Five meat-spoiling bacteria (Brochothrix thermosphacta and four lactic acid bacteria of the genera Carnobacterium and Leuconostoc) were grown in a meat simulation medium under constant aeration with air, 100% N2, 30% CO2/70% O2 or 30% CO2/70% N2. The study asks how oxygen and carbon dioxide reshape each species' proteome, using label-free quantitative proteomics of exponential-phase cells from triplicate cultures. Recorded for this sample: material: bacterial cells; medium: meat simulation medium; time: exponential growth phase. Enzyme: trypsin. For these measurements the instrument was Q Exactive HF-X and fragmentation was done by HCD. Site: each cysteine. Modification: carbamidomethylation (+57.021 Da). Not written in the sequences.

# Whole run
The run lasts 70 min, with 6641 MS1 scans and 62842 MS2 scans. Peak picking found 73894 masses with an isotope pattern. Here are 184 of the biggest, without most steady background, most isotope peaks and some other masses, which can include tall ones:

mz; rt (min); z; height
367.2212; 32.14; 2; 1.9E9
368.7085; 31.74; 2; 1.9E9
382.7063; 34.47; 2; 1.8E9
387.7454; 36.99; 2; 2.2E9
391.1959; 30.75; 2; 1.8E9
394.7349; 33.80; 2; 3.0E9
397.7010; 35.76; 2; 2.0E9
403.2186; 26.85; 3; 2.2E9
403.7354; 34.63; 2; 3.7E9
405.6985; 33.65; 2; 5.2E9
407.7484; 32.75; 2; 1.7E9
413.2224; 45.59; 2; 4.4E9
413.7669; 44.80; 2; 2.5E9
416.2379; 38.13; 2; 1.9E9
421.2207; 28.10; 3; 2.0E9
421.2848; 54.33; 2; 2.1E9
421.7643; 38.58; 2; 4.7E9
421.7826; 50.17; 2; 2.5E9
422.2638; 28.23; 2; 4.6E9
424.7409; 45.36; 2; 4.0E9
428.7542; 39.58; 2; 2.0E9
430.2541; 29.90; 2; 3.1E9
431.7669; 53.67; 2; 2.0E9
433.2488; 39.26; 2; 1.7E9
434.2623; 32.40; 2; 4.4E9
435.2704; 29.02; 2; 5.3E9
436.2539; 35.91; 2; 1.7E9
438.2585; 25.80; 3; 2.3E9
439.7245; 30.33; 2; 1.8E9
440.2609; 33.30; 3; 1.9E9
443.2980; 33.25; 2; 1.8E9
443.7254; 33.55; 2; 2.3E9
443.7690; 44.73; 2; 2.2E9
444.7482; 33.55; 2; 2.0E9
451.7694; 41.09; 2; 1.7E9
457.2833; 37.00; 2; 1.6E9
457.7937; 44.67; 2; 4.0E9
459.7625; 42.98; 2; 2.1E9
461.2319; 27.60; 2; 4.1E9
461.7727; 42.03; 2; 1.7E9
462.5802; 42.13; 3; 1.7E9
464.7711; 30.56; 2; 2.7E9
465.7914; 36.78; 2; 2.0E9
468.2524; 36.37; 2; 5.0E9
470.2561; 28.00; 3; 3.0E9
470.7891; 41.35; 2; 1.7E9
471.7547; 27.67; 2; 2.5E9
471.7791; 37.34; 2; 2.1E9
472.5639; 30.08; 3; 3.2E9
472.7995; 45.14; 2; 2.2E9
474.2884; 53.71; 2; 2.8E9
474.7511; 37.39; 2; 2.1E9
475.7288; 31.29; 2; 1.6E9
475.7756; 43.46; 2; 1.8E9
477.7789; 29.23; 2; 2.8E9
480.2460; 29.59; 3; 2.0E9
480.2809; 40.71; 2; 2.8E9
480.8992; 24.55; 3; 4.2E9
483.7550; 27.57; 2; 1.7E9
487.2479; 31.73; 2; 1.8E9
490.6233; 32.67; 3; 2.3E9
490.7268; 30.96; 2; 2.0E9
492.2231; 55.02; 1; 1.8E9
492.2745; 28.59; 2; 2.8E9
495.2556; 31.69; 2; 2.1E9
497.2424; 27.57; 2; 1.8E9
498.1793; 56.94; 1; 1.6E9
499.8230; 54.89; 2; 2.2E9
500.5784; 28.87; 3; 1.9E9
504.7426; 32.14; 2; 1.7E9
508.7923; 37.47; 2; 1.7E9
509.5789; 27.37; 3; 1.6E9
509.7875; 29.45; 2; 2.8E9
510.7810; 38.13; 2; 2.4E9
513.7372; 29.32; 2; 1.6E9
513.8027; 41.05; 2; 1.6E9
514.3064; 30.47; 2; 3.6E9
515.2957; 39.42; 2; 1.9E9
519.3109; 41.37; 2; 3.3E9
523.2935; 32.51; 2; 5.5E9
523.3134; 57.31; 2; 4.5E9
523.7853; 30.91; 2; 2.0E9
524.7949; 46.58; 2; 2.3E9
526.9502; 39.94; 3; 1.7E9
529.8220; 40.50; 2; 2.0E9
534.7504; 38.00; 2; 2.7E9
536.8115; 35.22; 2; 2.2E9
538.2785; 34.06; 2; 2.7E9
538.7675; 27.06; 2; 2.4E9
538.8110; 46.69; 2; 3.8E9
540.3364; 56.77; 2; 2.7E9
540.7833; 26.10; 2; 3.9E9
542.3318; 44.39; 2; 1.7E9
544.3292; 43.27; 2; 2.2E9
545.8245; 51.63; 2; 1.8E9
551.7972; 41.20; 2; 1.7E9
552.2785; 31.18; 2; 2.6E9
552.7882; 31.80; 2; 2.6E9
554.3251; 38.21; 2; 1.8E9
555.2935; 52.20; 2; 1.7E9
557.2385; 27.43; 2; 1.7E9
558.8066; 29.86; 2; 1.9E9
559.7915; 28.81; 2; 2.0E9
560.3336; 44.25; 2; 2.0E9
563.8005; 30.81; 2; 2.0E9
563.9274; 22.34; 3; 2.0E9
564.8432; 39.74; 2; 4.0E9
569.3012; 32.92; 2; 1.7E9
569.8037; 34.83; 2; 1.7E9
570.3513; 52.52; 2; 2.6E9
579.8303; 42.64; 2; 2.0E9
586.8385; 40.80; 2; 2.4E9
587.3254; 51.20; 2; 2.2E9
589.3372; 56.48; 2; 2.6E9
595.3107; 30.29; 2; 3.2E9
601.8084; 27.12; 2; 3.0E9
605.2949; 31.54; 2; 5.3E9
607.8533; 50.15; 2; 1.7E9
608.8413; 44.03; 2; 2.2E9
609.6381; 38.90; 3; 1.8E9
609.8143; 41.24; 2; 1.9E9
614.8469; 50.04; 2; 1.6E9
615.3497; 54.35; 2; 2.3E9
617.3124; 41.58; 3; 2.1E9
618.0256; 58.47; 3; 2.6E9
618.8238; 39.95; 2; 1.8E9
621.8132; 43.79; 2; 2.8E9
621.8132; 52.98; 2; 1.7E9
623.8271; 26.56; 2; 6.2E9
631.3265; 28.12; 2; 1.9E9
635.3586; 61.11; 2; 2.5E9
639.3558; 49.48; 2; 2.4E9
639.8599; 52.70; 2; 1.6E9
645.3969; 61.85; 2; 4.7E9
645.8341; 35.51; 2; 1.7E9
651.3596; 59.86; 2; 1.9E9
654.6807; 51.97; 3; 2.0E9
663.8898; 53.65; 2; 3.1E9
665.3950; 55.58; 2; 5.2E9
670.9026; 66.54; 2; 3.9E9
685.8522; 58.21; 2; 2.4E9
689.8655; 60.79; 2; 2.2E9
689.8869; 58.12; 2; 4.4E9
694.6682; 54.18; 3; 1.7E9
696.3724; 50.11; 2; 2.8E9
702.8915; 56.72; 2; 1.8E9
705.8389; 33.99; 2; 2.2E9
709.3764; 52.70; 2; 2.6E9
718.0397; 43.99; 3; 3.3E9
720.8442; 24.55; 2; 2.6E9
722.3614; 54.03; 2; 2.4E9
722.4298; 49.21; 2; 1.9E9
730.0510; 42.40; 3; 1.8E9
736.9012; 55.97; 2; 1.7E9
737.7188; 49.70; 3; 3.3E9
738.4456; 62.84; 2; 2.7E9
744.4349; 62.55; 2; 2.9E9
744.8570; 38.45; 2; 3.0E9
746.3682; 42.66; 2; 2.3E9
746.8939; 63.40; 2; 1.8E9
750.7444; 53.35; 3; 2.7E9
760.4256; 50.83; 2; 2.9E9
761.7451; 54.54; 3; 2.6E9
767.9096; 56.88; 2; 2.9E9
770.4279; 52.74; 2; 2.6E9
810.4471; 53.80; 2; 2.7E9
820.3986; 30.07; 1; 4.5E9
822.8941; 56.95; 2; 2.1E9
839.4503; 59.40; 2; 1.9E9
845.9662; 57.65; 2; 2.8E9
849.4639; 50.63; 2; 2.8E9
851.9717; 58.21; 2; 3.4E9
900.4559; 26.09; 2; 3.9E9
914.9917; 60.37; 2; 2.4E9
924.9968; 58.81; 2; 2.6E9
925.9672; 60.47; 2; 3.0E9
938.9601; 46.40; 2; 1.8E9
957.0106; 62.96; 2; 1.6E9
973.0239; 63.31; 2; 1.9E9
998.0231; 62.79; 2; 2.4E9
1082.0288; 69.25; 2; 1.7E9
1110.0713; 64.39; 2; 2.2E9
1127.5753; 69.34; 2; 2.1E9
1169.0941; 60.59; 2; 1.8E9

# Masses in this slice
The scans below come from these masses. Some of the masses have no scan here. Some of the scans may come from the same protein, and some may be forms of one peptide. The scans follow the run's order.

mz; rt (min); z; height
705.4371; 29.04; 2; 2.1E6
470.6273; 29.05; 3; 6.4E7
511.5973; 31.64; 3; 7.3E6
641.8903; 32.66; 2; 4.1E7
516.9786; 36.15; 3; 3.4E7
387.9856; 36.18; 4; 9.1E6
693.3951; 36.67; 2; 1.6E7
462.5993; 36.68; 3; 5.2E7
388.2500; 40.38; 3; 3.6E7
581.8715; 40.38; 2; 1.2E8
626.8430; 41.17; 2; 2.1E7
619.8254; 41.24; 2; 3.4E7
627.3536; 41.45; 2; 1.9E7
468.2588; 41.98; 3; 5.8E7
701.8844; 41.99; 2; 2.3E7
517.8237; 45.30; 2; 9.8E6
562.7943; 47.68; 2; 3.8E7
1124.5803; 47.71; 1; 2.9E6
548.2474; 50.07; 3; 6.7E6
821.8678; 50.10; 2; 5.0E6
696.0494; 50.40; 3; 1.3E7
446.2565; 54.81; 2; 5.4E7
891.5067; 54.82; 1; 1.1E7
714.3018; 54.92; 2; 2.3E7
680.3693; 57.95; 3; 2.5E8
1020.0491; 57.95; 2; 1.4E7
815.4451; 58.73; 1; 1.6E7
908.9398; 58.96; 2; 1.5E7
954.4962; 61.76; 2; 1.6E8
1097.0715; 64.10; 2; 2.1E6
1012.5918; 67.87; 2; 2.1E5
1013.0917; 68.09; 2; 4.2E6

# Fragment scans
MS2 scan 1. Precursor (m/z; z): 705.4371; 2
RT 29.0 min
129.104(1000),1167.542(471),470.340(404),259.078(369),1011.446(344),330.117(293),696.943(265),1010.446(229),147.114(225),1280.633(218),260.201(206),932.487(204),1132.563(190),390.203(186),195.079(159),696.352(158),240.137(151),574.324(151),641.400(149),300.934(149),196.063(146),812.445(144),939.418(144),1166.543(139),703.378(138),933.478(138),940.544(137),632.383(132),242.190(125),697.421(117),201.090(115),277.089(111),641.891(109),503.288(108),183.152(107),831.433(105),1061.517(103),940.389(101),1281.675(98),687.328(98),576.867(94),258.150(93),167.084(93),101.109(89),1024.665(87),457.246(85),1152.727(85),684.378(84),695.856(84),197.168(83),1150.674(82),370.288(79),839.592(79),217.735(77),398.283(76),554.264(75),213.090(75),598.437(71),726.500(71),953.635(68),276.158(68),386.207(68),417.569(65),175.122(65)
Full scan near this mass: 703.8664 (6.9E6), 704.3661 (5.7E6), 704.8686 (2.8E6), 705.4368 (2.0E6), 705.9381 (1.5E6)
Peak assignments:
* 101.11 = a1
* 129.10 = y1-18
* 147.11 = y1
* 240.14 = b2-18
* 242.19 = y2-18
* 258.15 = b2
* 260.20 = y2
* 386.21 = b3
* 457.25 = b4
* 470.34 = y4
* 554.26 = b5-17
* 576.87 = y10^2
* 598.44 = y5
* 632.38 = b11^2
* 684.38 = b6
* 726.50 = y6
* 812.45 = b7
* 953.64 = y8
* 1024.67 = y9
* 1150.67 = b10
* 1152.73 = y10
Best match: KEQANIQKPLLK
Posterior probability: 99%
Other possibilities: n/a
Protein: Daptomycin-sensing surface protein LiaX (liaX, A0AAW9JQL8)
Further peaks fit a co-eluting peptide: EM[Oxidation]AETQEALNEK, charge 2, m/z 704.82; its peaks: y2 276.16, b2 277.09, y3 390.20, y4 503.29, y5 574.32, y7 831.43, y8 932.49, y10 1132.56

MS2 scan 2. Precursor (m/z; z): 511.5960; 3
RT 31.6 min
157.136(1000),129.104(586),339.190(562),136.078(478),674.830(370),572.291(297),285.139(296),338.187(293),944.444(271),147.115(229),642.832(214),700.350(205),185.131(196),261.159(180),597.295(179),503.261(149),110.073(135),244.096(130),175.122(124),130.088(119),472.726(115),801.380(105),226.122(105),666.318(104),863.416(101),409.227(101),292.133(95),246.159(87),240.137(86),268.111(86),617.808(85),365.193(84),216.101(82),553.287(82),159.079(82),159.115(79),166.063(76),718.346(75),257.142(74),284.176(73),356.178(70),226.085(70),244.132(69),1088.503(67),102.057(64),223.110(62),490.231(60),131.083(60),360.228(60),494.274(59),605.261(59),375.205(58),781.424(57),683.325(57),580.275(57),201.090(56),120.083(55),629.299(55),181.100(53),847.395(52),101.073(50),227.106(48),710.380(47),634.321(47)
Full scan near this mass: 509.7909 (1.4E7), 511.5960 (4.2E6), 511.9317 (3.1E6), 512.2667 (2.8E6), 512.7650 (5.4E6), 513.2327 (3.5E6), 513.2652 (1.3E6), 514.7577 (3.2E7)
Peak assignments:
* 102.06 = E immonium
* 129.10 = y1-18
* 130.09 = y1-17
* 131.08 = y2^2
* 147.12 = y1
* 157.14 = a2
* 185.13 = b2
* 244.13 = y2-17
* 261.16 = y2
* 360.23 = y3
* 553.29 = y9^2
* 617.81 = y10^2
* 642.83 = y11-64^2
* 666.32 = y11-17^2
* 674.83 = y11^2
Best match: AINEMM[Oxidation]DRPVVNK
Posterior probability: 55%
Other possibilities: AINEM[Oxidation]MDRPVVNK (confidence 45%)
The peaks do not settle the modification site.
Protein: tRNA 5-hydroxyuridine methyltransferase (trmR, A0AAW9JVG7)

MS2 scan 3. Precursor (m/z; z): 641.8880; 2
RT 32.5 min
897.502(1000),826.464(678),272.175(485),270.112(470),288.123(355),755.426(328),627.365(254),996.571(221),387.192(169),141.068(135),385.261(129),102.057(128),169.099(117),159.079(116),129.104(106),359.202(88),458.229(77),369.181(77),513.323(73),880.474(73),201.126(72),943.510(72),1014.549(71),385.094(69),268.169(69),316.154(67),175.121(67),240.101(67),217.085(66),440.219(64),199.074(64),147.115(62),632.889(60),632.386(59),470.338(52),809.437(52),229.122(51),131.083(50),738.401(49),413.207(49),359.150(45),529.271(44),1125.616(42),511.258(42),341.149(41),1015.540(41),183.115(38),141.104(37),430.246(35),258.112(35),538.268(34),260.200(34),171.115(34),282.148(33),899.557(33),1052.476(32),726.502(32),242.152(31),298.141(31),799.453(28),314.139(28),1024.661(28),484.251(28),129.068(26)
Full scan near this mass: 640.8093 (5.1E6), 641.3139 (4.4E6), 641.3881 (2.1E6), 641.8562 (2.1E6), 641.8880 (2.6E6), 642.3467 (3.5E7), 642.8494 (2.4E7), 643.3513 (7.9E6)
Peak assignments:
* 102.06 = a1
* 129.10 = y1-18
* 147.12 = y1
* 240.10 = b2-18
* 258.11 = b2
* 260.20 = y2
* 470.34 = y4
* 538.27 = b5-18
* 632.39 = prec-18^2
* 632.89 = prec-18^2 13C
* 726.50 = y6
* 1024.66 = y9
Best match: EQANIQKPLLK via the M+1 peak
Posterior probability: 30%
Other possibilities: n/a
Protein: Daptomycin-sensing surface protein LiaX (liaX, A0AAW9JQL8), if the peptide is right

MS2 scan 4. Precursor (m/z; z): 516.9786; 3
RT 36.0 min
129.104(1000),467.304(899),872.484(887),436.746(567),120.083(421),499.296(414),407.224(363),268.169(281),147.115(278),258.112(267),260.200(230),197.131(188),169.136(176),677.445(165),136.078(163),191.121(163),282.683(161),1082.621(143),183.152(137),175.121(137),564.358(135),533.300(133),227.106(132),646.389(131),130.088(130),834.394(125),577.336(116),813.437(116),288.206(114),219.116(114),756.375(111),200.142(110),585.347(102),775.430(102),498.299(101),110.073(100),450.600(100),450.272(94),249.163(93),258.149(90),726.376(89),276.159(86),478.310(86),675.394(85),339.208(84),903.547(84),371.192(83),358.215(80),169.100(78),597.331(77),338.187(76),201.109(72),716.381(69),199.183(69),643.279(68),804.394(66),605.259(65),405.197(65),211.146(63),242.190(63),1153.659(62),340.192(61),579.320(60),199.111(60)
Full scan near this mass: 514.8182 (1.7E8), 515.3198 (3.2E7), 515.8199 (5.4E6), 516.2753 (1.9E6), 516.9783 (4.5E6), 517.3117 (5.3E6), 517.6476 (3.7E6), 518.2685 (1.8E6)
Peak assignments:
* 129.10 = y1-18
* 130.09 = y1-17
* 147.12 = y1
* 169.10 = internal AP
* 169.14 = internal PV-28
* 183.15 = internal PI-28
* 197.13 = internal PV
* 199.11 = internal PE-28
* 200.14 = b2
* 211.15 = internal PI
* 227.11 = internal PE
* 242.19 = internal IK
* 258.15 = y2-18
* 268.17 = internal APV
* 276.16 = y2
* 282.68 = b6^2
* 339.21 = internal APVA
* 340.19 = internal IPE
* 436.75 = y7^2
* 450.60 = y12^3
* 467.30 = b5
* 478.31 = internal PVAPI
* 533.30 = y4
* 564.36 = b6
* 577.34 = y10^2
* 597.33 = internal PEIKE
* 646.39 = y5
* 675.39 = y12^2
* 677.45 = b7
* 726.38 = internal PEIKEE
* 775.43 = y6
* 872.48 = y7
* 903.55 = b9
* 1082.62 = y9
* 1153.66 = y10
Best match: KAPVAPIPEIKEEK
Posterior probability: 99%
Other possibilities: n/a
Protein: Daptomycin-sensing surface protein LiaX (liaX, A0AAW9JQL8)

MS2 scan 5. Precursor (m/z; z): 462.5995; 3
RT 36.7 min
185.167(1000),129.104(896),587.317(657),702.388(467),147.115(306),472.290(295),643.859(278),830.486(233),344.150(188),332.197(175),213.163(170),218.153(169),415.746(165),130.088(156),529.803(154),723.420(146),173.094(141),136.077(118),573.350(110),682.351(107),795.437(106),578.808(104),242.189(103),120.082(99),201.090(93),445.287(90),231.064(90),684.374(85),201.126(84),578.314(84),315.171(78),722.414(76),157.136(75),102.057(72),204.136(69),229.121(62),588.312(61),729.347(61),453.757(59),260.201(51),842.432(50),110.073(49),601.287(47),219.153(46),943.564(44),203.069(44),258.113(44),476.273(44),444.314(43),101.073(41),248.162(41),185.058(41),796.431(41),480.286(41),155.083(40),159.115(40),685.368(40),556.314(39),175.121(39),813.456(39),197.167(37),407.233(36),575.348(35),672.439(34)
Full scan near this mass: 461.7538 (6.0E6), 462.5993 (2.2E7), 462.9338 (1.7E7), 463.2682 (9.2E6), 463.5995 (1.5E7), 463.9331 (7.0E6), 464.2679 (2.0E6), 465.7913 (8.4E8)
Peak assignments:
* 101.07 = Q immonium
* 102.06 = E immonium
* 129.10 = y1-18
* 130.09 = y1-17
* 147.12 = y1
* 185.17 = a2
* 201.13 = y2-17
* 203.07 = internal DD-28
* 213.16 = b2
* 218.15 = y2
* 229.12 = internal ID
* 231.06 = internal DD
* 242.19 = internal LK
* 258.11 = internal EQ
* 315.17 = y3-17
* 332.20 = y3
* 344.15 = internal IDD
* 407.23 = y7-17^2
* 415.75 = y7^2
* 445.29 = y4
* 472.29 = y8^2
* 529.80 = y9^2
* 556.31 = y5-17
* 578.31 = y10-18^2
* 578.81 = y10-17^2
* 587.32 = y10^2
* 643.86 = y11^2
* 684.37 = y6-18
* 685.37 = y6-17
* 702.39 = y6
* 795.44 = b7-18
* 813.46 = y7-17
* 830.49 = y7
* 943.56 = y8
Best match: VIDDLKEQINAK
Posterior probability: 99%
Other possibilities: n/a
Protein: Daptomycin-sensing surface protein LiaX (liaX, A0AAW9JQL8)

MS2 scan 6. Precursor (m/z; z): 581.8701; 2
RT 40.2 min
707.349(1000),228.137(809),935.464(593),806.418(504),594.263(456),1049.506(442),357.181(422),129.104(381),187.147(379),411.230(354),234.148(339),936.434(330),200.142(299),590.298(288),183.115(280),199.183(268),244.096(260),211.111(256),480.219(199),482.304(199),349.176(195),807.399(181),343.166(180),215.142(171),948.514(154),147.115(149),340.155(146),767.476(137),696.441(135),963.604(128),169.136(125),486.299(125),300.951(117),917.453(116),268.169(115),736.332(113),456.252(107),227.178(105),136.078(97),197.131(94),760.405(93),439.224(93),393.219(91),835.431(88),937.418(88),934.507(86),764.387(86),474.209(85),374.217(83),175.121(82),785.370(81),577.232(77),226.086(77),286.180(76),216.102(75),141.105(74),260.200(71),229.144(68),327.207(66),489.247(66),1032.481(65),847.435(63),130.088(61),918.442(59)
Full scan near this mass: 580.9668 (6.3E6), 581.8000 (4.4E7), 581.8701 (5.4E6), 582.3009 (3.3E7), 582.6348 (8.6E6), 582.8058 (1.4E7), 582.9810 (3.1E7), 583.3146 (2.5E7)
Compared with scan 4, the neutral mass is about 386.19 Da lighter. Recurring here: scan 4's b2 and y1. Shifted by that mass, divided by the ion's charge: scan 4's y5 to 260.20 (y2 here), y7 to 486.30 (y4 here), y9 to 696.44 (y6 here), y10 to 767.48 (y7 here), y12^2 to 482.30 (y9^2 here).
Peak assignments:
* 129.10 = y1-18
* 130.09 = y1-17
* 147.12 = y1
* 183.12 = b2-17
* 200.14 = b2
* 260.20 = y2
* 482.30 = y9^2
* 486.30 = y4
* 696.44 = y6
* 767.48 = y7
* 963.60 = y9
Best match: KAPVAPIPEIK
Posterior probability: 99%
Other possibilities: n/a
Protein: Daptomycin-sensing surface protein LiaX (liaX, A0AAW9JQL8)
Further peaks fit a co-eluting peptide: INEVLNMDSK, charge 2, m/z 581.80; its peaks: b2 228.14, y2 234.15, y3 349.18, b3 357.18, b4 456.25, y4 480.22, y5 594.26, y6 707.35, y7 806.42, y8 935.46, y9 1049.51

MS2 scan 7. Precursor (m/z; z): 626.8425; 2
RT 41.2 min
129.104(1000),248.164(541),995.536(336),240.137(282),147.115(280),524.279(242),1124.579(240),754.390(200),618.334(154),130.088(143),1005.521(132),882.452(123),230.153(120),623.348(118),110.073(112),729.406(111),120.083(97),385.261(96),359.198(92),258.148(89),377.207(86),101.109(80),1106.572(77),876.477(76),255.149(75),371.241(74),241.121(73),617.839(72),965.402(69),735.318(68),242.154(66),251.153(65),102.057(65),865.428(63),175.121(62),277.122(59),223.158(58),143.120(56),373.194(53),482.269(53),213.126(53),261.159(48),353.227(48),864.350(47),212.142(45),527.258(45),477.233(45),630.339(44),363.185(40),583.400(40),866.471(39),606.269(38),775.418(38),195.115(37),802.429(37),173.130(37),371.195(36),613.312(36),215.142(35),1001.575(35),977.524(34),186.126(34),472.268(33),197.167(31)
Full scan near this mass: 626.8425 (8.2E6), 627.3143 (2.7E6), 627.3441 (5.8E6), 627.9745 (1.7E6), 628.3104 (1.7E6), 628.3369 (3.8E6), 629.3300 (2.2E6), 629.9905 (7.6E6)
Peak assignments:
* 101.11 = a1
* 102.06 = E immonium
* 120.08 = F immonium
* 129.10 = y1-18
* 130.09 = y1-17
* 147.12 = y1
* 230.15 = a2
* 240.14 = b2-18
* 241.12 = b2-17
* 242.15 = internal LQ
* 248.16 = y2
* 258.15 = b2
* 277.12 = internal FE
* 353.23 = b3-18
* 359.20 = y3-18
* 371.20 = internal ELQ
* 373.19 = internal LQM
* 377.21 = y3
* 472.27 = internal LQMV
* 482.27 = b4-17
* 524.28 = y4
* 613.31 = b5-17
* 617.84 = prec-18^2
* 618.33 = prec-17^2
* 623.35 = y5
* 630.34 = b5
* 729.41 = b6
* 754.39 = y6
* 865.43 = y7-17
* 876.48 = b7
* 882.45 = y7
* 977.52 = y8-18
* 995.54 = y8
* 1005.52 = b8
* 1106.57 = b9
* 1124.58 = y9
Best match: KELQMVFETK
Posterior probability: 99%
Other possibilities: n/a
Protein: Daptomycin-sensing surface protein LiaX (liaX, A0AAW9JQL8)
Further peaks fit a co-eluting peptide: LKEMNVSITEEENGMR, charge 3, m/z 627.31; its peaks: y1 175.12, y3 363.19, y4 477.23, y6 735.32, b7 802.43

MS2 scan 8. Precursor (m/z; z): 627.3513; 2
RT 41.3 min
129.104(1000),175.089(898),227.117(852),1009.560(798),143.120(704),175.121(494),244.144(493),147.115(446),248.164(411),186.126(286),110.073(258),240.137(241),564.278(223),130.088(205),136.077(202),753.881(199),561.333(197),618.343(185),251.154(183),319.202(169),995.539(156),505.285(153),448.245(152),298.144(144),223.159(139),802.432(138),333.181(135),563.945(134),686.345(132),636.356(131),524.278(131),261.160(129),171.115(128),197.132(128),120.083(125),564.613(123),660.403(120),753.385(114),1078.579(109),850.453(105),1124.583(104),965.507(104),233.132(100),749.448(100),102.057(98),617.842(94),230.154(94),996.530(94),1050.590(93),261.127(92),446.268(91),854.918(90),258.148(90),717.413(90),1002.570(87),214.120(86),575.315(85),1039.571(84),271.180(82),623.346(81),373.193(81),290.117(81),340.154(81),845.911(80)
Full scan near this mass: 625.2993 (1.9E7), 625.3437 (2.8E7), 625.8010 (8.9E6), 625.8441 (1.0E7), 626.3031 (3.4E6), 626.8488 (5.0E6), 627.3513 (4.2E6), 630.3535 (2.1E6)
Peak assignments:
* 102.06 = E immonium
* 120.08 = F immonium
* 129.10 = y1-18
* 130.09 = y1-17
* 147.12 = y1
* 230.15 = a2
* 240.14 = b2-18
* 248.16 = y2
* 258.15 = b2
* 524.28 = y4
* 617.84 = prec-18^2
* 618.34 = prec-18^2 13C
* 623.35 = y5
* 995.54 = y8
* 1124.58 = y9
Best match: KELQMVFETK via the M+1 peak
Posterior probability: 90%
Other possibilities: n/a
Protein: Daptomycin-sensing surface protein LiaX (liaX, A0AAW9JQL8)

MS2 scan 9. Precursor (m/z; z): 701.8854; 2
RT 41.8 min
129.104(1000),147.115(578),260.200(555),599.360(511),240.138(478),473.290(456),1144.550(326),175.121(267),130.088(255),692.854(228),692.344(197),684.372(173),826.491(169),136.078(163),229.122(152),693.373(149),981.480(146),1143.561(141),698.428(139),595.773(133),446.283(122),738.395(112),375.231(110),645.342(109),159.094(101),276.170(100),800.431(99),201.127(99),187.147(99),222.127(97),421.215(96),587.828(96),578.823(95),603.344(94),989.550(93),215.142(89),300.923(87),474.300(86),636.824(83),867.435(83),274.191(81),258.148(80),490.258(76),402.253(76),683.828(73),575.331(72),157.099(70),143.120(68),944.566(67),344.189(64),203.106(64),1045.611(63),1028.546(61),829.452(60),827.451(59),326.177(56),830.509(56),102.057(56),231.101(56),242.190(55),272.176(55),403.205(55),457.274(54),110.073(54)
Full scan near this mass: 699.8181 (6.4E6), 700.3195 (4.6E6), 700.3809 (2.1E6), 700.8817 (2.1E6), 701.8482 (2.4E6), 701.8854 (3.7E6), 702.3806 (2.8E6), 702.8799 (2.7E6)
Peak assignments:
* 102.06 = E immonium
* 129.10 = y1-18
* 130.09 = y1-17
* 147.12 = y1
* 201.13 = a2
* 229.12 = b2
* 242.19 = y2-18
* 260.20 = y2
* 375.23 = y3
* 490.26 = y4
* 578.82 = y10-18^2
* 587.83 = y10^2
* 603.34 = y5
* 636.82 = y11-17^2
* 645.34 = y11^2
* 693.37 = prec-17^2
* 800.43 = b7
* 830.51 = y7
* 1028.55 = b9
* 1045.61 = y9
* 1143.56 = b10
Best match: LDETNKVIDDLK
Posterior probability: 99%
Other possibilities: n/a
Protein: Daptomycin-sensing surface protein LiaX (liaX, A0AAW9JQL8)
Further peaks fit a co-eluting peptide: EKYNEYEWIK, charge 2, m/z 701.35; its peaks: b2 258.15, b3 421.22, y3 446.28, y4 575.33, y5 738.40, y6 867.44, y7 981.48, y8 1144.55

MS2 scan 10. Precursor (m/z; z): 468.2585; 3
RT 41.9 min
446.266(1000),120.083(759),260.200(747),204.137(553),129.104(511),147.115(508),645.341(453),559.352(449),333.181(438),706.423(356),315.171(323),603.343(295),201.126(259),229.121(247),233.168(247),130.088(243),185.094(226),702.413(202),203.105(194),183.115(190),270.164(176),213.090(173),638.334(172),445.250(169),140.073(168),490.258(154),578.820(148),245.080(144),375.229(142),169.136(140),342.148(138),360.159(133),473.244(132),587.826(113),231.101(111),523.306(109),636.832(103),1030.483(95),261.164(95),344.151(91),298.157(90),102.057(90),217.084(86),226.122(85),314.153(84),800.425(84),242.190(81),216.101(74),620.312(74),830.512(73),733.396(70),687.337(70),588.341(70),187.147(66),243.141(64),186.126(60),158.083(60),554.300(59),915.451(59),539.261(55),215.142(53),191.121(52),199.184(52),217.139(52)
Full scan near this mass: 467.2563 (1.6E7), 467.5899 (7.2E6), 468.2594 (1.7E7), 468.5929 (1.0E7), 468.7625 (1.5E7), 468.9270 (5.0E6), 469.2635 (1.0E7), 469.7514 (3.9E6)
The same neutral mass as scan 9, at another charge and at about the same time. The peaks in common include scan 9's y1, y2, y3, y4, y5, y7, y10^2 and y11^2.
Peak assignments:
* 102.06 = E immonium
* 129.10 = y1-18
* 130.09 = y1-17
* 147.12 = y1
* 201.13 = a2
* 229.12 = b2
* 242.19 = y2-18
* 260.20 = y2
* 344.15 = internal IDD
* 375.23 = y3
* 473.24 = internal ETNK
* 490.26 = y4
* 523.31 = y9^2
* 578.82 = y10-18^2
* 587.83 = y10^2
* 603.34 = y5
* 620.31 = b11-17^2
* 636.83 = y11-17^2
* 645.34 = y11^2
* 702.41 = y6
* 800.43 = b7
* 830.51 = y7
Best match: LDETNKVIDDLK
Posterior probability: 99%
Other possibilities: n/a
Protein: Daptomycin-sensing surface protein LiaX (liaX, A0AAW9JQL8)

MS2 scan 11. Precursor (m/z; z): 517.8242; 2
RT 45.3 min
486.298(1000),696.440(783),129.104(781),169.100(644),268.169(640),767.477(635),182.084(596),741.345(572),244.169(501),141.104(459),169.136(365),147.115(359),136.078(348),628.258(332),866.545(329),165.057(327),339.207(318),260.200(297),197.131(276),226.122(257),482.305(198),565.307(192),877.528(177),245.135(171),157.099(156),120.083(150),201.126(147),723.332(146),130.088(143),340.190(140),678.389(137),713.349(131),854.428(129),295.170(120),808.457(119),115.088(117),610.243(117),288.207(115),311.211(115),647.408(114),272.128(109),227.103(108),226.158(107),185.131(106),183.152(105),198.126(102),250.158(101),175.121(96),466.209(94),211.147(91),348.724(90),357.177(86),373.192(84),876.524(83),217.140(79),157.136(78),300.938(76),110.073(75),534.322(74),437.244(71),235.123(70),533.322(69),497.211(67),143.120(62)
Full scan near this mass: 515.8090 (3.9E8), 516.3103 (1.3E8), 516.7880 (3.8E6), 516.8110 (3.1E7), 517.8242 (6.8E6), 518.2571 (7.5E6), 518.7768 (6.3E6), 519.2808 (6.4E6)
Compared with scan 6, this peptide measures about 128.09 Da lighter. Recurring here: scan 6's y1, y2, y4, y6, y7 and y9^2.
Peak assignments:
* 129.10 = y1-18
* 130.09 = y1-17
* 141.10 = a2
* 147.12 = y1
* 169.10 = b2
* 169.14 = internal PV-28
* 183.15 = internal PI-28
* 197.13 = internal PV
* 211.15 = internal PI
* 250.16 = b3-18
* 260.20 = y2
* 268.17 = b3
* 311.21 = a4
* 339.21 = b4
* 340.19 = internal IPE
* 348.72 = y6^2
* 437.24 = internal PIPE
* 482.31 = y9^2
* 486.30 = y4
* 696.44 = y6
* 767.48 = y7
* 866.55 = y8
Best match: APVAPIPEIK
Posterior probability: 99%
Other possibilities: n/a
Protein: Daptomycin-sensing surface protein LiaX (liaX, A0AAW9JQL8)

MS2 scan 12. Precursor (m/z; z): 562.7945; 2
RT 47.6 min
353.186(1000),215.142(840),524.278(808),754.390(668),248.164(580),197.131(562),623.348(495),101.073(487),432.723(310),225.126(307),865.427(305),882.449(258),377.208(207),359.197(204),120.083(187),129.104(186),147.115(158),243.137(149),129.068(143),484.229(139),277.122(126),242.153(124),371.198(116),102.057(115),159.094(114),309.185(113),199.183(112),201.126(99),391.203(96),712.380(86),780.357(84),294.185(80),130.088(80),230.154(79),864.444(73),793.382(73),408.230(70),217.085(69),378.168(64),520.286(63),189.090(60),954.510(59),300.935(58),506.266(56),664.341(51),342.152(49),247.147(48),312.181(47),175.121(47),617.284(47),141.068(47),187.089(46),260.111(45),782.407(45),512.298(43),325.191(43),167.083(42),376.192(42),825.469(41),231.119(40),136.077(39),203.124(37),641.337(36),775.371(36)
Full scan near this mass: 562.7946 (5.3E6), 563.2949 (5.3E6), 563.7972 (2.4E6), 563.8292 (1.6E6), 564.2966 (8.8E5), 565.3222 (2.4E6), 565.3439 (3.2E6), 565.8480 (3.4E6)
Compared with scan 7, the neutral mass is about 128.10 Da lighter. Shared peaks include scan 7's y1, y2, y3, y4, y5, y6 and y7.
Peak assignments:
* 101.07 = Q immonium
* 102.06 = a1
* 120.08 = F immonium
* 129.10 = y1-18
* 130.09 = y1-17
* 147.12 = y1
* 203.12 = internal MV-28
* 215.14 = a2
* 225.13 = b2-18
* 230.15 = y2-18
* 231.12 = internal MV
* 242.15 = internal LQ
* 243.14 = b2
* 247.15 = internal VF
* 248.16 = y2
* 260.11 = internal QM
* 277.12 = internal FE
* 312.18 = y5^2
* 353.19 = b3-18
* 359.20 = y3-18
* 371.20 = b3
* 376.19 = internal VFE
* 377.21 = y3
* 378.17 = internal FET
* 432.72 = y7-18^2
* 484.23 = b4-18
* 506.27 = y4-18
* 524.28 = y4
* 623.35 = y5
* 754.39 = y6
* 864.44 = y7-18
* 865.43 = y7-17
* 882.45 = y7
Best match: ELQMVFETK
Posterior probability: 99%
Other possibilities: n/a
Protein: Daptomycin-sensing surface protein LiaX (liaX, A0AAW9JQL8)
Further peaks fit a co-eluting peptide: KMNYGWIEGSPEFK, charge 3, m/z 562.61; its peaks: y2 294.19, y4 520.29, y6 664.34, b6 780.36, y7 793.38

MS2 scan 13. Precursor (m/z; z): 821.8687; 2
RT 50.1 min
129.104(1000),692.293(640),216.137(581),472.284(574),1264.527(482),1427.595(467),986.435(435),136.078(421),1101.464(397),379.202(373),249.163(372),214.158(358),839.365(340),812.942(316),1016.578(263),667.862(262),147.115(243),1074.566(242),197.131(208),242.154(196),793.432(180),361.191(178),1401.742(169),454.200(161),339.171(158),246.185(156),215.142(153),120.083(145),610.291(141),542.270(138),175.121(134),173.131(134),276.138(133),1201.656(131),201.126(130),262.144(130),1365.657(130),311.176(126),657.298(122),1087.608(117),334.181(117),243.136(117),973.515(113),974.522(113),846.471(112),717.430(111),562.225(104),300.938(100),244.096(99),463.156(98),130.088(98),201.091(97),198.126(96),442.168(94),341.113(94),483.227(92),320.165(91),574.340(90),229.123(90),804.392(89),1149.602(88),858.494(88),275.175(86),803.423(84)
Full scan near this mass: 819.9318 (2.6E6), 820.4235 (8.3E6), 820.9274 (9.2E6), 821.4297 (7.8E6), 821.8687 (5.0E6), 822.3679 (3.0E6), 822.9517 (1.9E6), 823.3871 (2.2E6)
Peak assignments:
* 120.08 = F immonium
* 136.08 = Y immonium
* 175.12 = y1
* 198.13 = b2-18
* 216.14 = b2
* 361.19 = b3-18
* 379.20 = b3
* 442.17 = internal YYD
* 542.27 = b4
* 657.30 = b5
* 692.29 = y5
* 839.37 = y6
* 986.44 = y7
* 1101.46 = y8
* 1264.53 = y9
* 1427.60 = y10
Best match: SKYYDFFPECMR
Posterior probability: 99%
Other possibilities: n/a
Protein: tRNA 5-hydroxyuridine methyltransferase (trmR, A0AAW9JVG7)
Further peaks fit a co-eluting peptide: QIAENAGLEGSVIVDK, charge 2, m/z 821.95; its peaks: y1 147.12, b2 242.15, y2 262.14, y8 846.47, y10 1016.58, y11 1087.61, y12 1201.66, y14 1401.74

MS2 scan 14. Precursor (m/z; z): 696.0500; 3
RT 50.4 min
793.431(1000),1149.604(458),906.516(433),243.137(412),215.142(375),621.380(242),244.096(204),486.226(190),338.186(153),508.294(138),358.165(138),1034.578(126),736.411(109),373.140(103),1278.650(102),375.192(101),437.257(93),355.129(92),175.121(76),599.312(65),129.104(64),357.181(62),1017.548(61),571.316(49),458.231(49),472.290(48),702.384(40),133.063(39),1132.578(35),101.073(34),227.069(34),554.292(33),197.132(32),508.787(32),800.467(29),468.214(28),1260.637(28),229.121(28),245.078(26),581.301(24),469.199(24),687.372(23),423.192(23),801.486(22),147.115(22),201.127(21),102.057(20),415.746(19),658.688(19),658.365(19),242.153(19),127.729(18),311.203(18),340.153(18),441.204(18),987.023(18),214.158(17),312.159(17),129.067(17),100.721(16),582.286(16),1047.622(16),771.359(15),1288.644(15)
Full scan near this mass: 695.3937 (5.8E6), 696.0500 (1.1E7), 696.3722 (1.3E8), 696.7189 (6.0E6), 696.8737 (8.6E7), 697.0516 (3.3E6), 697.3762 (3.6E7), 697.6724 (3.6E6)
Relative to scan 9, this peptide measures about 683.37 Da heavier. The peaks in common include that scan's b2 and y1. Moved by the same mass, divided by the ion's charge: that scan's y11^2 to 987.02 (y17^2 here).
Peak assignments:
* 101.07 = Q immonium
* 102.06 = E immonium
* 129.10 = y1-18
* 147.12 = y1
* 201.13 = a2
* 229.12 = b2
* 340.15 = b3-18
* 358.17 = b3
* 415.75 = y7^2
* 441.20 = b4-18
* 472.29 = y8^2
* 702.38 = y6
* 987.02 = y17^2
Best match: LDETNKVIDDLKEQINAK
Posterior probability: 90%
Other possibilities: n/a
Protein: Daptomycin-sensing surface protein LiaX (liaX, A0AAW9JQL8)
Further peaks fit a co-eluting peptide: IEDQLGDLAVYR, charge 2, m/z 696.37; its peaks: y1 175.12, b2 243.14, y2 338.19, y3 437.26, b4 486.23, y4 508.29, b5 599.31, y5 621.38, y6 736.41, b7 771.36, y7 793.43, y8 906.52, y9 1034.58, y10 1149.60, y11 1278.65

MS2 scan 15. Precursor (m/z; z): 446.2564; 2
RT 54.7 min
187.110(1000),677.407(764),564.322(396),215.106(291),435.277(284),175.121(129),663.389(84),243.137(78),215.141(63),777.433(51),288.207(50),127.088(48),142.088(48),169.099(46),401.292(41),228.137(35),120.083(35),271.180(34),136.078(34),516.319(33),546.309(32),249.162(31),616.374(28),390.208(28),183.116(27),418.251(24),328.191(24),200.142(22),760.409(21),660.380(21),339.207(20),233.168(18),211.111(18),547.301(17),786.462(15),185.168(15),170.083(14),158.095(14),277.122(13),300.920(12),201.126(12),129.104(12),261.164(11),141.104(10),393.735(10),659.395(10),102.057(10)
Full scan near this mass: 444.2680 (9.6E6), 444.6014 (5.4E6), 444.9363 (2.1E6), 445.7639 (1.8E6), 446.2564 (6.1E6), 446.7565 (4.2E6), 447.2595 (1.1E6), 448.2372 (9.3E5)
Peak assignments:
* 102.06 = E immonium
* 120.08 = F immonium
* 158.10 = y1-17
* 175.12 = y1
* 187.11 = a2
* 215.11 = b2
* 215.14 = internal LE-28
* 233.17 = internal FI-28
* 243.14 = internal LE
* 261.16 = internal FI
* 271.18 = y2-17
* 277.12 = internal EF
* 288.21 = y2
* 328.19 = b3
* 339.21 = y5^2
* 390.21 = internal LEF
* 418.25 = y3-17
* 435.28 = y3
* 546.31 = y4-18
* 564.32 = y4
* 659.40 = y5-18
* 660.38 = y5-17
* 677.41 = y5
Best match: DVLEFIR
Posterior probability: 99%
Other possibilities: n/a
Protein: tRNA 5-hydroxyuridine methyltransferase (trmR, A0AAW9JVG7)

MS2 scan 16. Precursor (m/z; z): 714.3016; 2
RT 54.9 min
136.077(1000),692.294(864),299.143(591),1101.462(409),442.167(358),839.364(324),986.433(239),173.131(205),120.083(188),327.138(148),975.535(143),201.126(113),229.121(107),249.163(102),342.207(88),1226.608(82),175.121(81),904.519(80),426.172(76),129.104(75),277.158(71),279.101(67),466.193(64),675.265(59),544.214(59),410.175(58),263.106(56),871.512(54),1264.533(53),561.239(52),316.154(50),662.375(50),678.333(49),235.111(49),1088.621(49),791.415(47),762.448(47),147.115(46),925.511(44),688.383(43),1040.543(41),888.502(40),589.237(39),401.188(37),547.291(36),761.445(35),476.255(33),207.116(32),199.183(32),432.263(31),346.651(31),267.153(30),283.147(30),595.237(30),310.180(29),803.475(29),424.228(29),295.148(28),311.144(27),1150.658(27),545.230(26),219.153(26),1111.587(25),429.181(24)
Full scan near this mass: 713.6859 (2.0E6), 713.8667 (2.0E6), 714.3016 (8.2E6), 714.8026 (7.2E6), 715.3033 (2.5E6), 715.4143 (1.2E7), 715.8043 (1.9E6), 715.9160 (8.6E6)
Against scan 13, this peptide measures about 215.13 Da lighter. Shared peaks include scan 13's y1, y5, y6, y7, y8 and y9. Shifted by that mass: that scan's b4 to 327.14 (b2 here), b5 to 442.17 (b3 here).
Peak assignments:
* 120.08 = F immonium
* 136.08 = Y immonium
* 175.12 = y1
* 235.11 = internal DF-28
* 263.11 = internal DF
* 267.15 = internal FF-28
* 279.10 = internal YD
* 295.15 = internal FF
* 299.14 = a2
* 327.14 = b2
* 346.65 = y5^2
* 410.18 = internal DFF
* 426.17 = internal YDF
* 442.17 = b3
* 466.19 = y3
* 561.24 = a4
* 589.24 = b4
* 595.24 = y4
* 675.27 = y5-17
* 692.29 = y5
* 839.36 = y6
* 986.43 = y7
* 1101.46 = y8
* 1264.53 = y9
Best match: YYDFFPECMR
Posterior probability: 99%
Other possibilities: n/a
Protein: tRNA 5-hydroxyuridine methyltransferase (trmR, A0AAW9JVG7)
Further peaks fit a co-eluting peptide: SIDADYVMVTVGR, charge 2, m/z 713.36; its peaks: b2 201.13, b3 316.15, y4 432.26, y6 662.38, y7 761.45

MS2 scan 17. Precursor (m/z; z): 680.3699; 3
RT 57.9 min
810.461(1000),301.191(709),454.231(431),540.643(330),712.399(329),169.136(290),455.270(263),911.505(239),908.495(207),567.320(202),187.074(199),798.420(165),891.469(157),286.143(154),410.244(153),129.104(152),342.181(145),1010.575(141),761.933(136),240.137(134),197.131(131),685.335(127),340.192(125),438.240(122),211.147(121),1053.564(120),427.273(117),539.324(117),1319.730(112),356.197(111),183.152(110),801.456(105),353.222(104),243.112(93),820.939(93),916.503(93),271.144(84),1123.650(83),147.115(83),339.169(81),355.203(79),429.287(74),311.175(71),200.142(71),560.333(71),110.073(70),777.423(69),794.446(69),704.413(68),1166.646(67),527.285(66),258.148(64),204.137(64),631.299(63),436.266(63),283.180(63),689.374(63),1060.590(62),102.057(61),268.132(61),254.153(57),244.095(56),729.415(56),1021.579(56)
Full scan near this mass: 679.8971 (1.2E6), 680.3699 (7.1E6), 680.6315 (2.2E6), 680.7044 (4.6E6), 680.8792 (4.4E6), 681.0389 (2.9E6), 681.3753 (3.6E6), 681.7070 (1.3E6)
Peak assignments:
* 102.06 = a1
* 110.07 = H immonium
* 129.10 = y1-18
* 147.12 = y1
* 187.07 = b2
* 258.15 = a3
* 268.13 = b3-18
* 286.14 = b3
* 685.34 = y6
* 777.42 = y14^2
* 798.42 = y7
* 820.94 = y15^2
* 911.51 = y8
* 1010.58 = y9
Best match: EGVISTEEALVLLENSAHK
Posterior probability: 99%
Other possibilities: n/a
Protein: Daptomycin-sensing surface protein LiaX (liaX, A0AAW9JQL8)

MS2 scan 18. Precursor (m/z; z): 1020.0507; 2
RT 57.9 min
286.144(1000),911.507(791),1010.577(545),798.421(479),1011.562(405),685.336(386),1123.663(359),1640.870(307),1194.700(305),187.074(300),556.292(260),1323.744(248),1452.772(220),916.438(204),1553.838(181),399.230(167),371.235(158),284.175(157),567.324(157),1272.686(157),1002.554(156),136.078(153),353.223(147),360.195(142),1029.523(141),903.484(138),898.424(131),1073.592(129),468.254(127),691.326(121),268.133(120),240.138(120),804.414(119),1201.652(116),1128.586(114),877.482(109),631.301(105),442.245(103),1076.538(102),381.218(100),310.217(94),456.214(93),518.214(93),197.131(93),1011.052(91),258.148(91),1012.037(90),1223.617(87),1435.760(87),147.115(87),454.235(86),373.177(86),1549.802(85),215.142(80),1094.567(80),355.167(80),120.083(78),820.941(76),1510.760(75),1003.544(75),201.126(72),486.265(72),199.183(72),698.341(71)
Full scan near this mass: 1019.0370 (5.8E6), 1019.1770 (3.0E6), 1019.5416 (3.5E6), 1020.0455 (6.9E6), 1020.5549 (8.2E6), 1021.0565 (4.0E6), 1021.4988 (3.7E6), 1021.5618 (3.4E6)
The same neutral mass as scan 17, at another charge and at about the same time. The peaks in common include scan 17's b2, b3, y1, y6, y7, y8, y9 and y15^2.
Peak assignments:
* 147.12 = y1
* 187.07 = b2
* 201.13 = internal IS
* 258.15 = a3
* 268.13 = b3-18
* 284.18 = y2
* 286.14 = b3
* 371.24 = a4
* 381.22 = b4-18
* 399.23 = b4
* 442.25 = y4
* 468.25 = b5-18
* 486.27 = b5
* 556.29 = y5
* 685.34 = y6
* 698.34 = b7-18
* 798.42 = y7
* 820.94 = y15^2
* 877.48 = y16^2
* 898.42 = b9-18
* 911.51 = y8
* 916.44 = b9
* 1010.58 = y9
* 1011.05 = prec-18^2
* 1029.52 = b10
* 1123.66 = y10
* 1128.59 = b11
* 1194.70 = y11
* 1323.74 = y12
* 1435.76 = y13-17
* 1553.84 = y14
* 1640.87 = y15
Best match: EGVISTEEALVLLENSAHK
Posterior probability: 99%
Other possibilities: n/a
Protein: Daptomycin-sensing surface protein LiaX (liaX, A0AAW9JQL8)

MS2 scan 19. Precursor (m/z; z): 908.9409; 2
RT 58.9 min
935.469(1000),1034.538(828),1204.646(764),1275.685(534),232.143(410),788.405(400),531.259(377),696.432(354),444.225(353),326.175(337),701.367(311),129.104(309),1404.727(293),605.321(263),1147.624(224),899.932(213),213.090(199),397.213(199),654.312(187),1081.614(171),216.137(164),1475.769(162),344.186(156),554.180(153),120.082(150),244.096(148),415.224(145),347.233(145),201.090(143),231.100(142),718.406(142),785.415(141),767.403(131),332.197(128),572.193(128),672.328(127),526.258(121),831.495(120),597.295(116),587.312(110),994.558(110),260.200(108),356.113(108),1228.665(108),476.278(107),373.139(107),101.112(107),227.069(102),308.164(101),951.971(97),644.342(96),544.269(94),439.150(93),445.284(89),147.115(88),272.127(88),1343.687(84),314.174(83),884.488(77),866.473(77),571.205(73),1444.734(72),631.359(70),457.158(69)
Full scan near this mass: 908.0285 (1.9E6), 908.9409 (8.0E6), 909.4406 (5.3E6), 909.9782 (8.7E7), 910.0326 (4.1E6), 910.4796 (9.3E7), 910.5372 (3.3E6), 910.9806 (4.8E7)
Peak assignments:
* 120.08 = F immonium
* 227.07 = b2-17
* 244.10 = b2
* 260.20 = y2
* 347.23 = y3
* 356.11 = b3-17
* 373.14 = b3
* 457.16 = b4-17
* 476.28 = y4
* 571.21 = b5-18
* 572.19 = b5-17
* 587.31 = y5-18
* 605.32 = y5
* 718.41 = y6
* 831.50 = y7
* 899.93 = prec-18^2
* 994.56 = y8
* 1228.67 = y10
* 1343.69 = y11
* 1444.73 = y12
Best match: QDETDFSYLIEESKI
Posterior probability: 99%
Other possibilities: n/a
Protein: tRNA 5-hydroxyuridine methyltransferase (trmR, A0AAW9JVG7)

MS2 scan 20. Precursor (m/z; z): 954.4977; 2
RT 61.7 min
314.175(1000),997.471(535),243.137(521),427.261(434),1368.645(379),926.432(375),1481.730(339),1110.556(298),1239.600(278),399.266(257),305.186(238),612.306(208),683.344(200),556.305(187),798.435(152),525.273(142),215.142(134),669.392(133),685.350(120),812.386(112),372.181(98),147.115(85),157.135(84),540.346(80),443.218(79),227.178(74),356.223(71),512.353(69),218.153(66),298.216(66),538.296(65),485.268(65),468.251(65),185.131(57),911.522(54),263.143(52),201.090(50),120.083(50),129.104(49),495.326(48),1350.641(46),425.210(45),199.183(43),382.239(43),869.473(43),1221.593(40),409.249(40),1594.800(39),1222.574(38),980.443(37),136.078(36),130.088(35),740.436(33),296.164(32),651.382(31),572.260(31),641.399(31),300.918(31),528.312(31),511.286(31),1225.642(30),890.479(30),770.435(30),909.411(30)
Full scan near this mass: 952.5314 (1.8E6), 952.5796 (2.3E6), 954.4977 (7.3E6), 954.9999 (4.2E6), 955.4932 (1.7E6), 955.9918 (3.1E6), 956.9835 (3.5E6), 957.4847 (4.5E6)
Peak assignments:
* 129.10 = y1-18
* 130.09 = y1-17
* 136.08 = Y immonium
* 147.12 = y1
* 157.14 = internal AI-28
* 185.13 = internal AI
* 199.18 = internal IL-28
* 201.09 = internal EA
* 215.14 = a2
* 218.15 = y2
* 227.18 = internal IL
* 243.14 = b2
* 296.16 = b3-18
* 298.22 = internal AIL
* 305.19 = y3
* 314.18 = b3
* 356.22 = internal ILE
* 372.18 = internal LEE
* 399.27 = a4
* 409.25 = b4-18
* 427.26 = b4
* 443.22 = internal EELA
* 468.25 = y4
* 485.27 = internal ILEE
* 512.35 = a5
* 525.27 = y5
* 540.35 = b5
* 612.31 = y6
* 641.40 = a6
* 651.38 = b6-18
* 669.39 = b6
* 683.34 = y7
* 770.44 = a7
* 798.44 = b7
* 812.39 = y8
* 909.41 = y9-17
* 911.52 = b8
* 926.43 = y9
* 980.44 = y10-17
* 997.47 = y10
* 1110.56 = y11
* 1221.59 = y12-18
* 1222.57 = y12-17
* 1225.64 = b11
* 1239.60 = y12
* 1350.64 = y13-18
* 1368.65 = y13
* 1481.73 = y14
Best match: LEAILEELANEASGYSAK
Posterior probability: 99%
Other possibilities: n/a
Protein: Daptomycin-sensing surface protein LiaX (liaX, A0AAW9JQL8)

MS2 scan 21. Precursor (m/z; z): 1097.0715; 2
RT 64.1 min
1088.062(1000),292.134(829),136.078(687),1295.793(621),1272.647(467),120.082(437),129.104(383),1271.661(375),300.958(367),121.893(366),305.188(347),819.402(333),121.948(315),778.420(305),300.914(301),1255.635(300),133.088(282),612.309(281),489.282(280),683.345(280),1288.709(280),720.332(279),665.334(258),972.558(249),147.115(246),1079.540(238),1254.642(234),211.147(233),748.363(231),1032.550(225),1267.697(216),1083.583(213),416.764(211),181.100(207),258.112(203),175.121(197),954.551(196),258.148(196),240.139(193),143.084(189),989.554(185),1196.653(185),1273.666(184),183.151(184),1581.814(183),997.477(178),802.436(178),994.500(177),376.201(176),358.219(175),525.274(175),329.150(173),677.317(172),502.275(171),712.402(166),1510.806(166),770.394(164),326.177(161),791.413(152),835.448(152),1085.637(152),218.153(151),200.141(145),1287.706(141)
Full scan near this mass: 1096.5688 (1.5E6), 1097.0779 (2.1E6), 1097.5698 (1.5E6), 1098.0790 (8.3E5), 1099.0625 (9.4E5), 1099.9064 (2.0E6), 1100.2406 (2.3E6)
Compared with scan 20, the neutral mass is about 285.15 Da heavier. Shared peaks include scan 20's y1, y2, y3, y5, y6, y7 and y10. Shifted by that mass: that scan's b4 to 712.40 (b6 here), b6 to 954.55 (b8 here), b7 to 1083.58 (b9 here), b8 to 1196.65 (b10 here), b11 to 1510.81 (b13 here).
Peak assignments:
* 129.10 = y1-18
* 136.08 = Y immonium
* 147.12 = y1
* 200.14 = y2-18
* 218.15 = y2
* 305.19 = y3
* 525.27 = y5
* 612.31 = y6
* 665.33 = y7-18
* 683.35 = y7
* 712.40 = b6
* 791.41 = b14^2
* 954.55 = b8
* 997.48 = y10
* 1032.55 = y19^2
* 1083.58 = b9
* 1088.06 = prec-18^2
* 1196.65 = b10
* 1267.70 = b11
* 1510.81 = b13
* 1581.81 = b14
Best match: ERLEAILEELANEASGYSAK
Posterior probability: 98%
Other possibilities: n/a
Protein: Daptomycin-sensing surface protein LiaX (liaX, A0AAW9JQL8)

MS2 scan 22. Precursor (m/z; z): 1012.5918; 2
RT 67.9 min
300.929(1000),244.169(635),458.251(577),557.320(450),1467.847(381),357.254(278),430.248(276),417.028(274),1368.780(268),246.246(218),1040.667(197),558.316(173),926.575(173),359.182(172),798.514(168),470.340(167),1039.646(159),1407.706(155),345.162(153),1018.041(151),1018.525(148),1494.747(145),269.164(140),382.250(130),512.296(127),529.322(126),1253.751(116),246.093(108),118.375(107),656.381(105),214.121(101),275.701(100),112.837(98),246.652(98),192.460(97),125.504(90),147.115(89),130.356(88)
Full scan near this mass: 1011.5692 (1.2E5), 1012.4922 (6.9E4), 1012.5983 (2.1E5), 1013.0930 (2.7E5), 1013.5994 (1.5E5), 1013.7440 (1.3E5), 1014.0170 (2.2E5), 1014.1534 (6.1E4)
Peak assignments:
* 147.12 = y1
* 214.12 = b3
* 244.17 = y2
* 246.09 = internal GGM
* 345.16 = b4
* 357.25 = y3
* 458.25 = b5
* 470.34 = y4
* 529.32 = a6
* 557.32 = b6
* 656.38 = b7
* 798.51 = y8
* 926.58 = y9
* 1039.65 = y10
* 1253.75 = y12
* 1368.78 = y13
* 1467.85 = y14
Best match: VGGMLVVDDVLQGGTILLPK
Posterior probability: 99%
Other possibilities: n/a
Protein: tRNA 5-hydroxyuridine methyltransferase (trmR, A0AAW9JVG7)

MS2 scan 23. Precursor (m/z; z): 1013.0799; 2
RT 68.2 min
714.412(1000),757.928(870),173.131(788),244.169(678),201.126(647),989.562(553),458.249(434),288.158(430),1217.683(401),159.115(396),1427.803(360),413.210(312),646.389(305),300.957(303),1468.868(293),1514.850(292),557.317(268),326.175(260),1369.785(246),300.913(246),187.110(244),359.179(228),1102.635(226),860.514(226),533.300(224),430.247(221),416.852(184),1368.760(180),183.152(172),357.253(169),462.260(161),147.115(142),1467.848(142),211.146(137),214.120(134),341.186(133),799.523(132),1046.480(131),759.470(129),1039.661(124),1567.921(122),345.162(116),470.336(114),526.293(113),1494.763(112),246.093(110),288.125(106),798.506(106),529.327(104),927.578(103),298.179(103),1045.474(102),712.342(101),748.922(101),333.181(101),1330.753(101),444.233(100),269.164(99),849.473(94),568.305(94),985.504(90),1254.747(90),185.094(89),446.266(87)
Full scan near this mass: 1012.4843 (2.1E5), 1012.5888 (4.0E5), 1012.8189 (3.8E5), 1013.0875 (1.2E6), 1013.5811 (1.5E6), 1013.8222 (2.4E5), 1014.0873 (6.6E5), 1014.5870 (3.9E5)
Against scan 22, the neutral mass is about 0.98 Da heavier. Shared peaks include that scan's b4, b5, b6, y1, y2, y3, y4 and y8. Shifted by that mass: that scan's y12 to 1254.75, y13 to 1369.79.
Peak assignments:
* 147.12 = y1
* 214.12 = b3
* 244.17 = y2
* 345.16 = b4
* 357.25 = y3
* 458.25 = b5
* 470.34 = y4
* 557.32 = b6
* 798.51 = y8
* 927.58 = y9
* 985.50 = b10
* 1254.75 = y12
* 1369.79 = y13
* 1468.87 = y14
* 1567.92 = y15
Best match: VGGMLVVDDVLQ[Deamidated]GGTILLPK
Posterior probability: 70%
Other possibilities: n/a
Protein: tRNA 5-hydroxyuridine methyltransferase (trmR, A0AAW9JVG7), if the peptide is right

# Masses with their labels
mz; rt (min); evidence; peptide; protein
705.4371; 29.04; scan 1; KEQANIQKPLLK; liaX
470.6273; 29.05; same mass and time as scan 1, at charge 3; KEQANIQKPLLK; liaX
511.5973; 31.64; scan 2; AINEMM[Oxidation]DRPVVNK (site uncertain); trmR
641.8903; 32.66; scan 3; EQANIQKPLLK via the M+1 peak (only a guess); liaX, if the peptide is right
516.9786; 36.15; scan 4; KAPVAPIPEIKEEK; liaX
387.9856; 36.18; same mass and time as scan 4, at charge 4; KAPVAPIPEIKEEK; liaX
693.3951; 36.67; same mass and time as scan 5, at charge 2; VIDDLKEQINAK; liaX
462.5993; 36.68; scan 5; VIDDLKEQINAK; liaX
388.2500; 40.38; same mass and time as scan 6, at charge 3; KAPVAPIPEIK; liaX
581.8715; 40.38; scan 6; KAPVAPIPEIK; liaX
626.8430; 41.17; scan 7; KELQMVFETK; liaX
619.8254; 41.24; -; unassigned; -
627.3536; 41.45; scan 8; KELQMVFETK via the M+1 peak; liaX
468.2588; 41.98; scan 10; LDETNKVIDDLK; liaX
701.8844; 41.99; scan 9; LDETNKVIDDLK; liaX
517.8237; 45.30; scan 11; APVAPIPEIK; liaX
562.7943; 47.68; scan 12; ELQMVFETK; liaX
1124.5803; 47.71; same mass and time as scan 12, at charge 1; ELQMVFETK; liaX
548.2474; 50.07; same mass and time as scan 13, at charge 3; SKYYDFFPECMR; trmR
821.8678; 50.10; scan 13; SKYYDFFPECMR; trmR
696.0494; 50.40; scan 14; LDETNKVIDDLKEQINAK; liaX
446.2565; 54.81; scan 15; DVLEFIR; trmR
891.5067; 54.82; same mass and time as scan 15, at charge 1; DVLEFIR; trmR
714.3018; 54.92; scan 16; YYDFFPECMR; trmR
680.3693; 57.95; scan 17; EGVISTEEALVLLENSAHK; liaX
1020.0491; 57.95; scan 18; EGVISTEEALVLLENSAHK; liaX
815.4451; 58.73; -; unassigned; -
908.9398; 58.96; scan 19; QDETDFSYLIEESKI; trmR
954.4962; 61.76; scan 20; LEAILEELANEASGYSAK; liaX
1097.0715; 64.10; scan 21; ERLEAILEELANEASGYSAK; liaX
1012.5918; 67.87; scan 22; VGGMLVVDDVLQGGTILLPK; trmR
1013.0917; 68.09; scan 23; VGGMLVVDDVLQ[Deamidated]GGTILLPK (uncertain); trmR, if the peptide is right

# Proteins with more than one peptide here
- Scans 1, 4, 5, 6, 7, 8, 9, 10, 11, 12, 14, 17, 18, 20 and 21: 12 peptides of Daptomycin-sensing surface protein LiaX (liaX, A0AAW9JQL8). These scans cover residues 13-31, 39-64 and 93-140 of its 528 residues. Scan 3 may belong here too.
- Scans 2, 13, 15, 16, 19 and 22: 6 peptides of tRNA 5-hydroxyuridine methyltransferase (trmR, A0AAW9JVG7). These scans cover residues 2-21, 144-155, 159-178 and 222-236 of its 236 residues. Scan 23 may belong here too.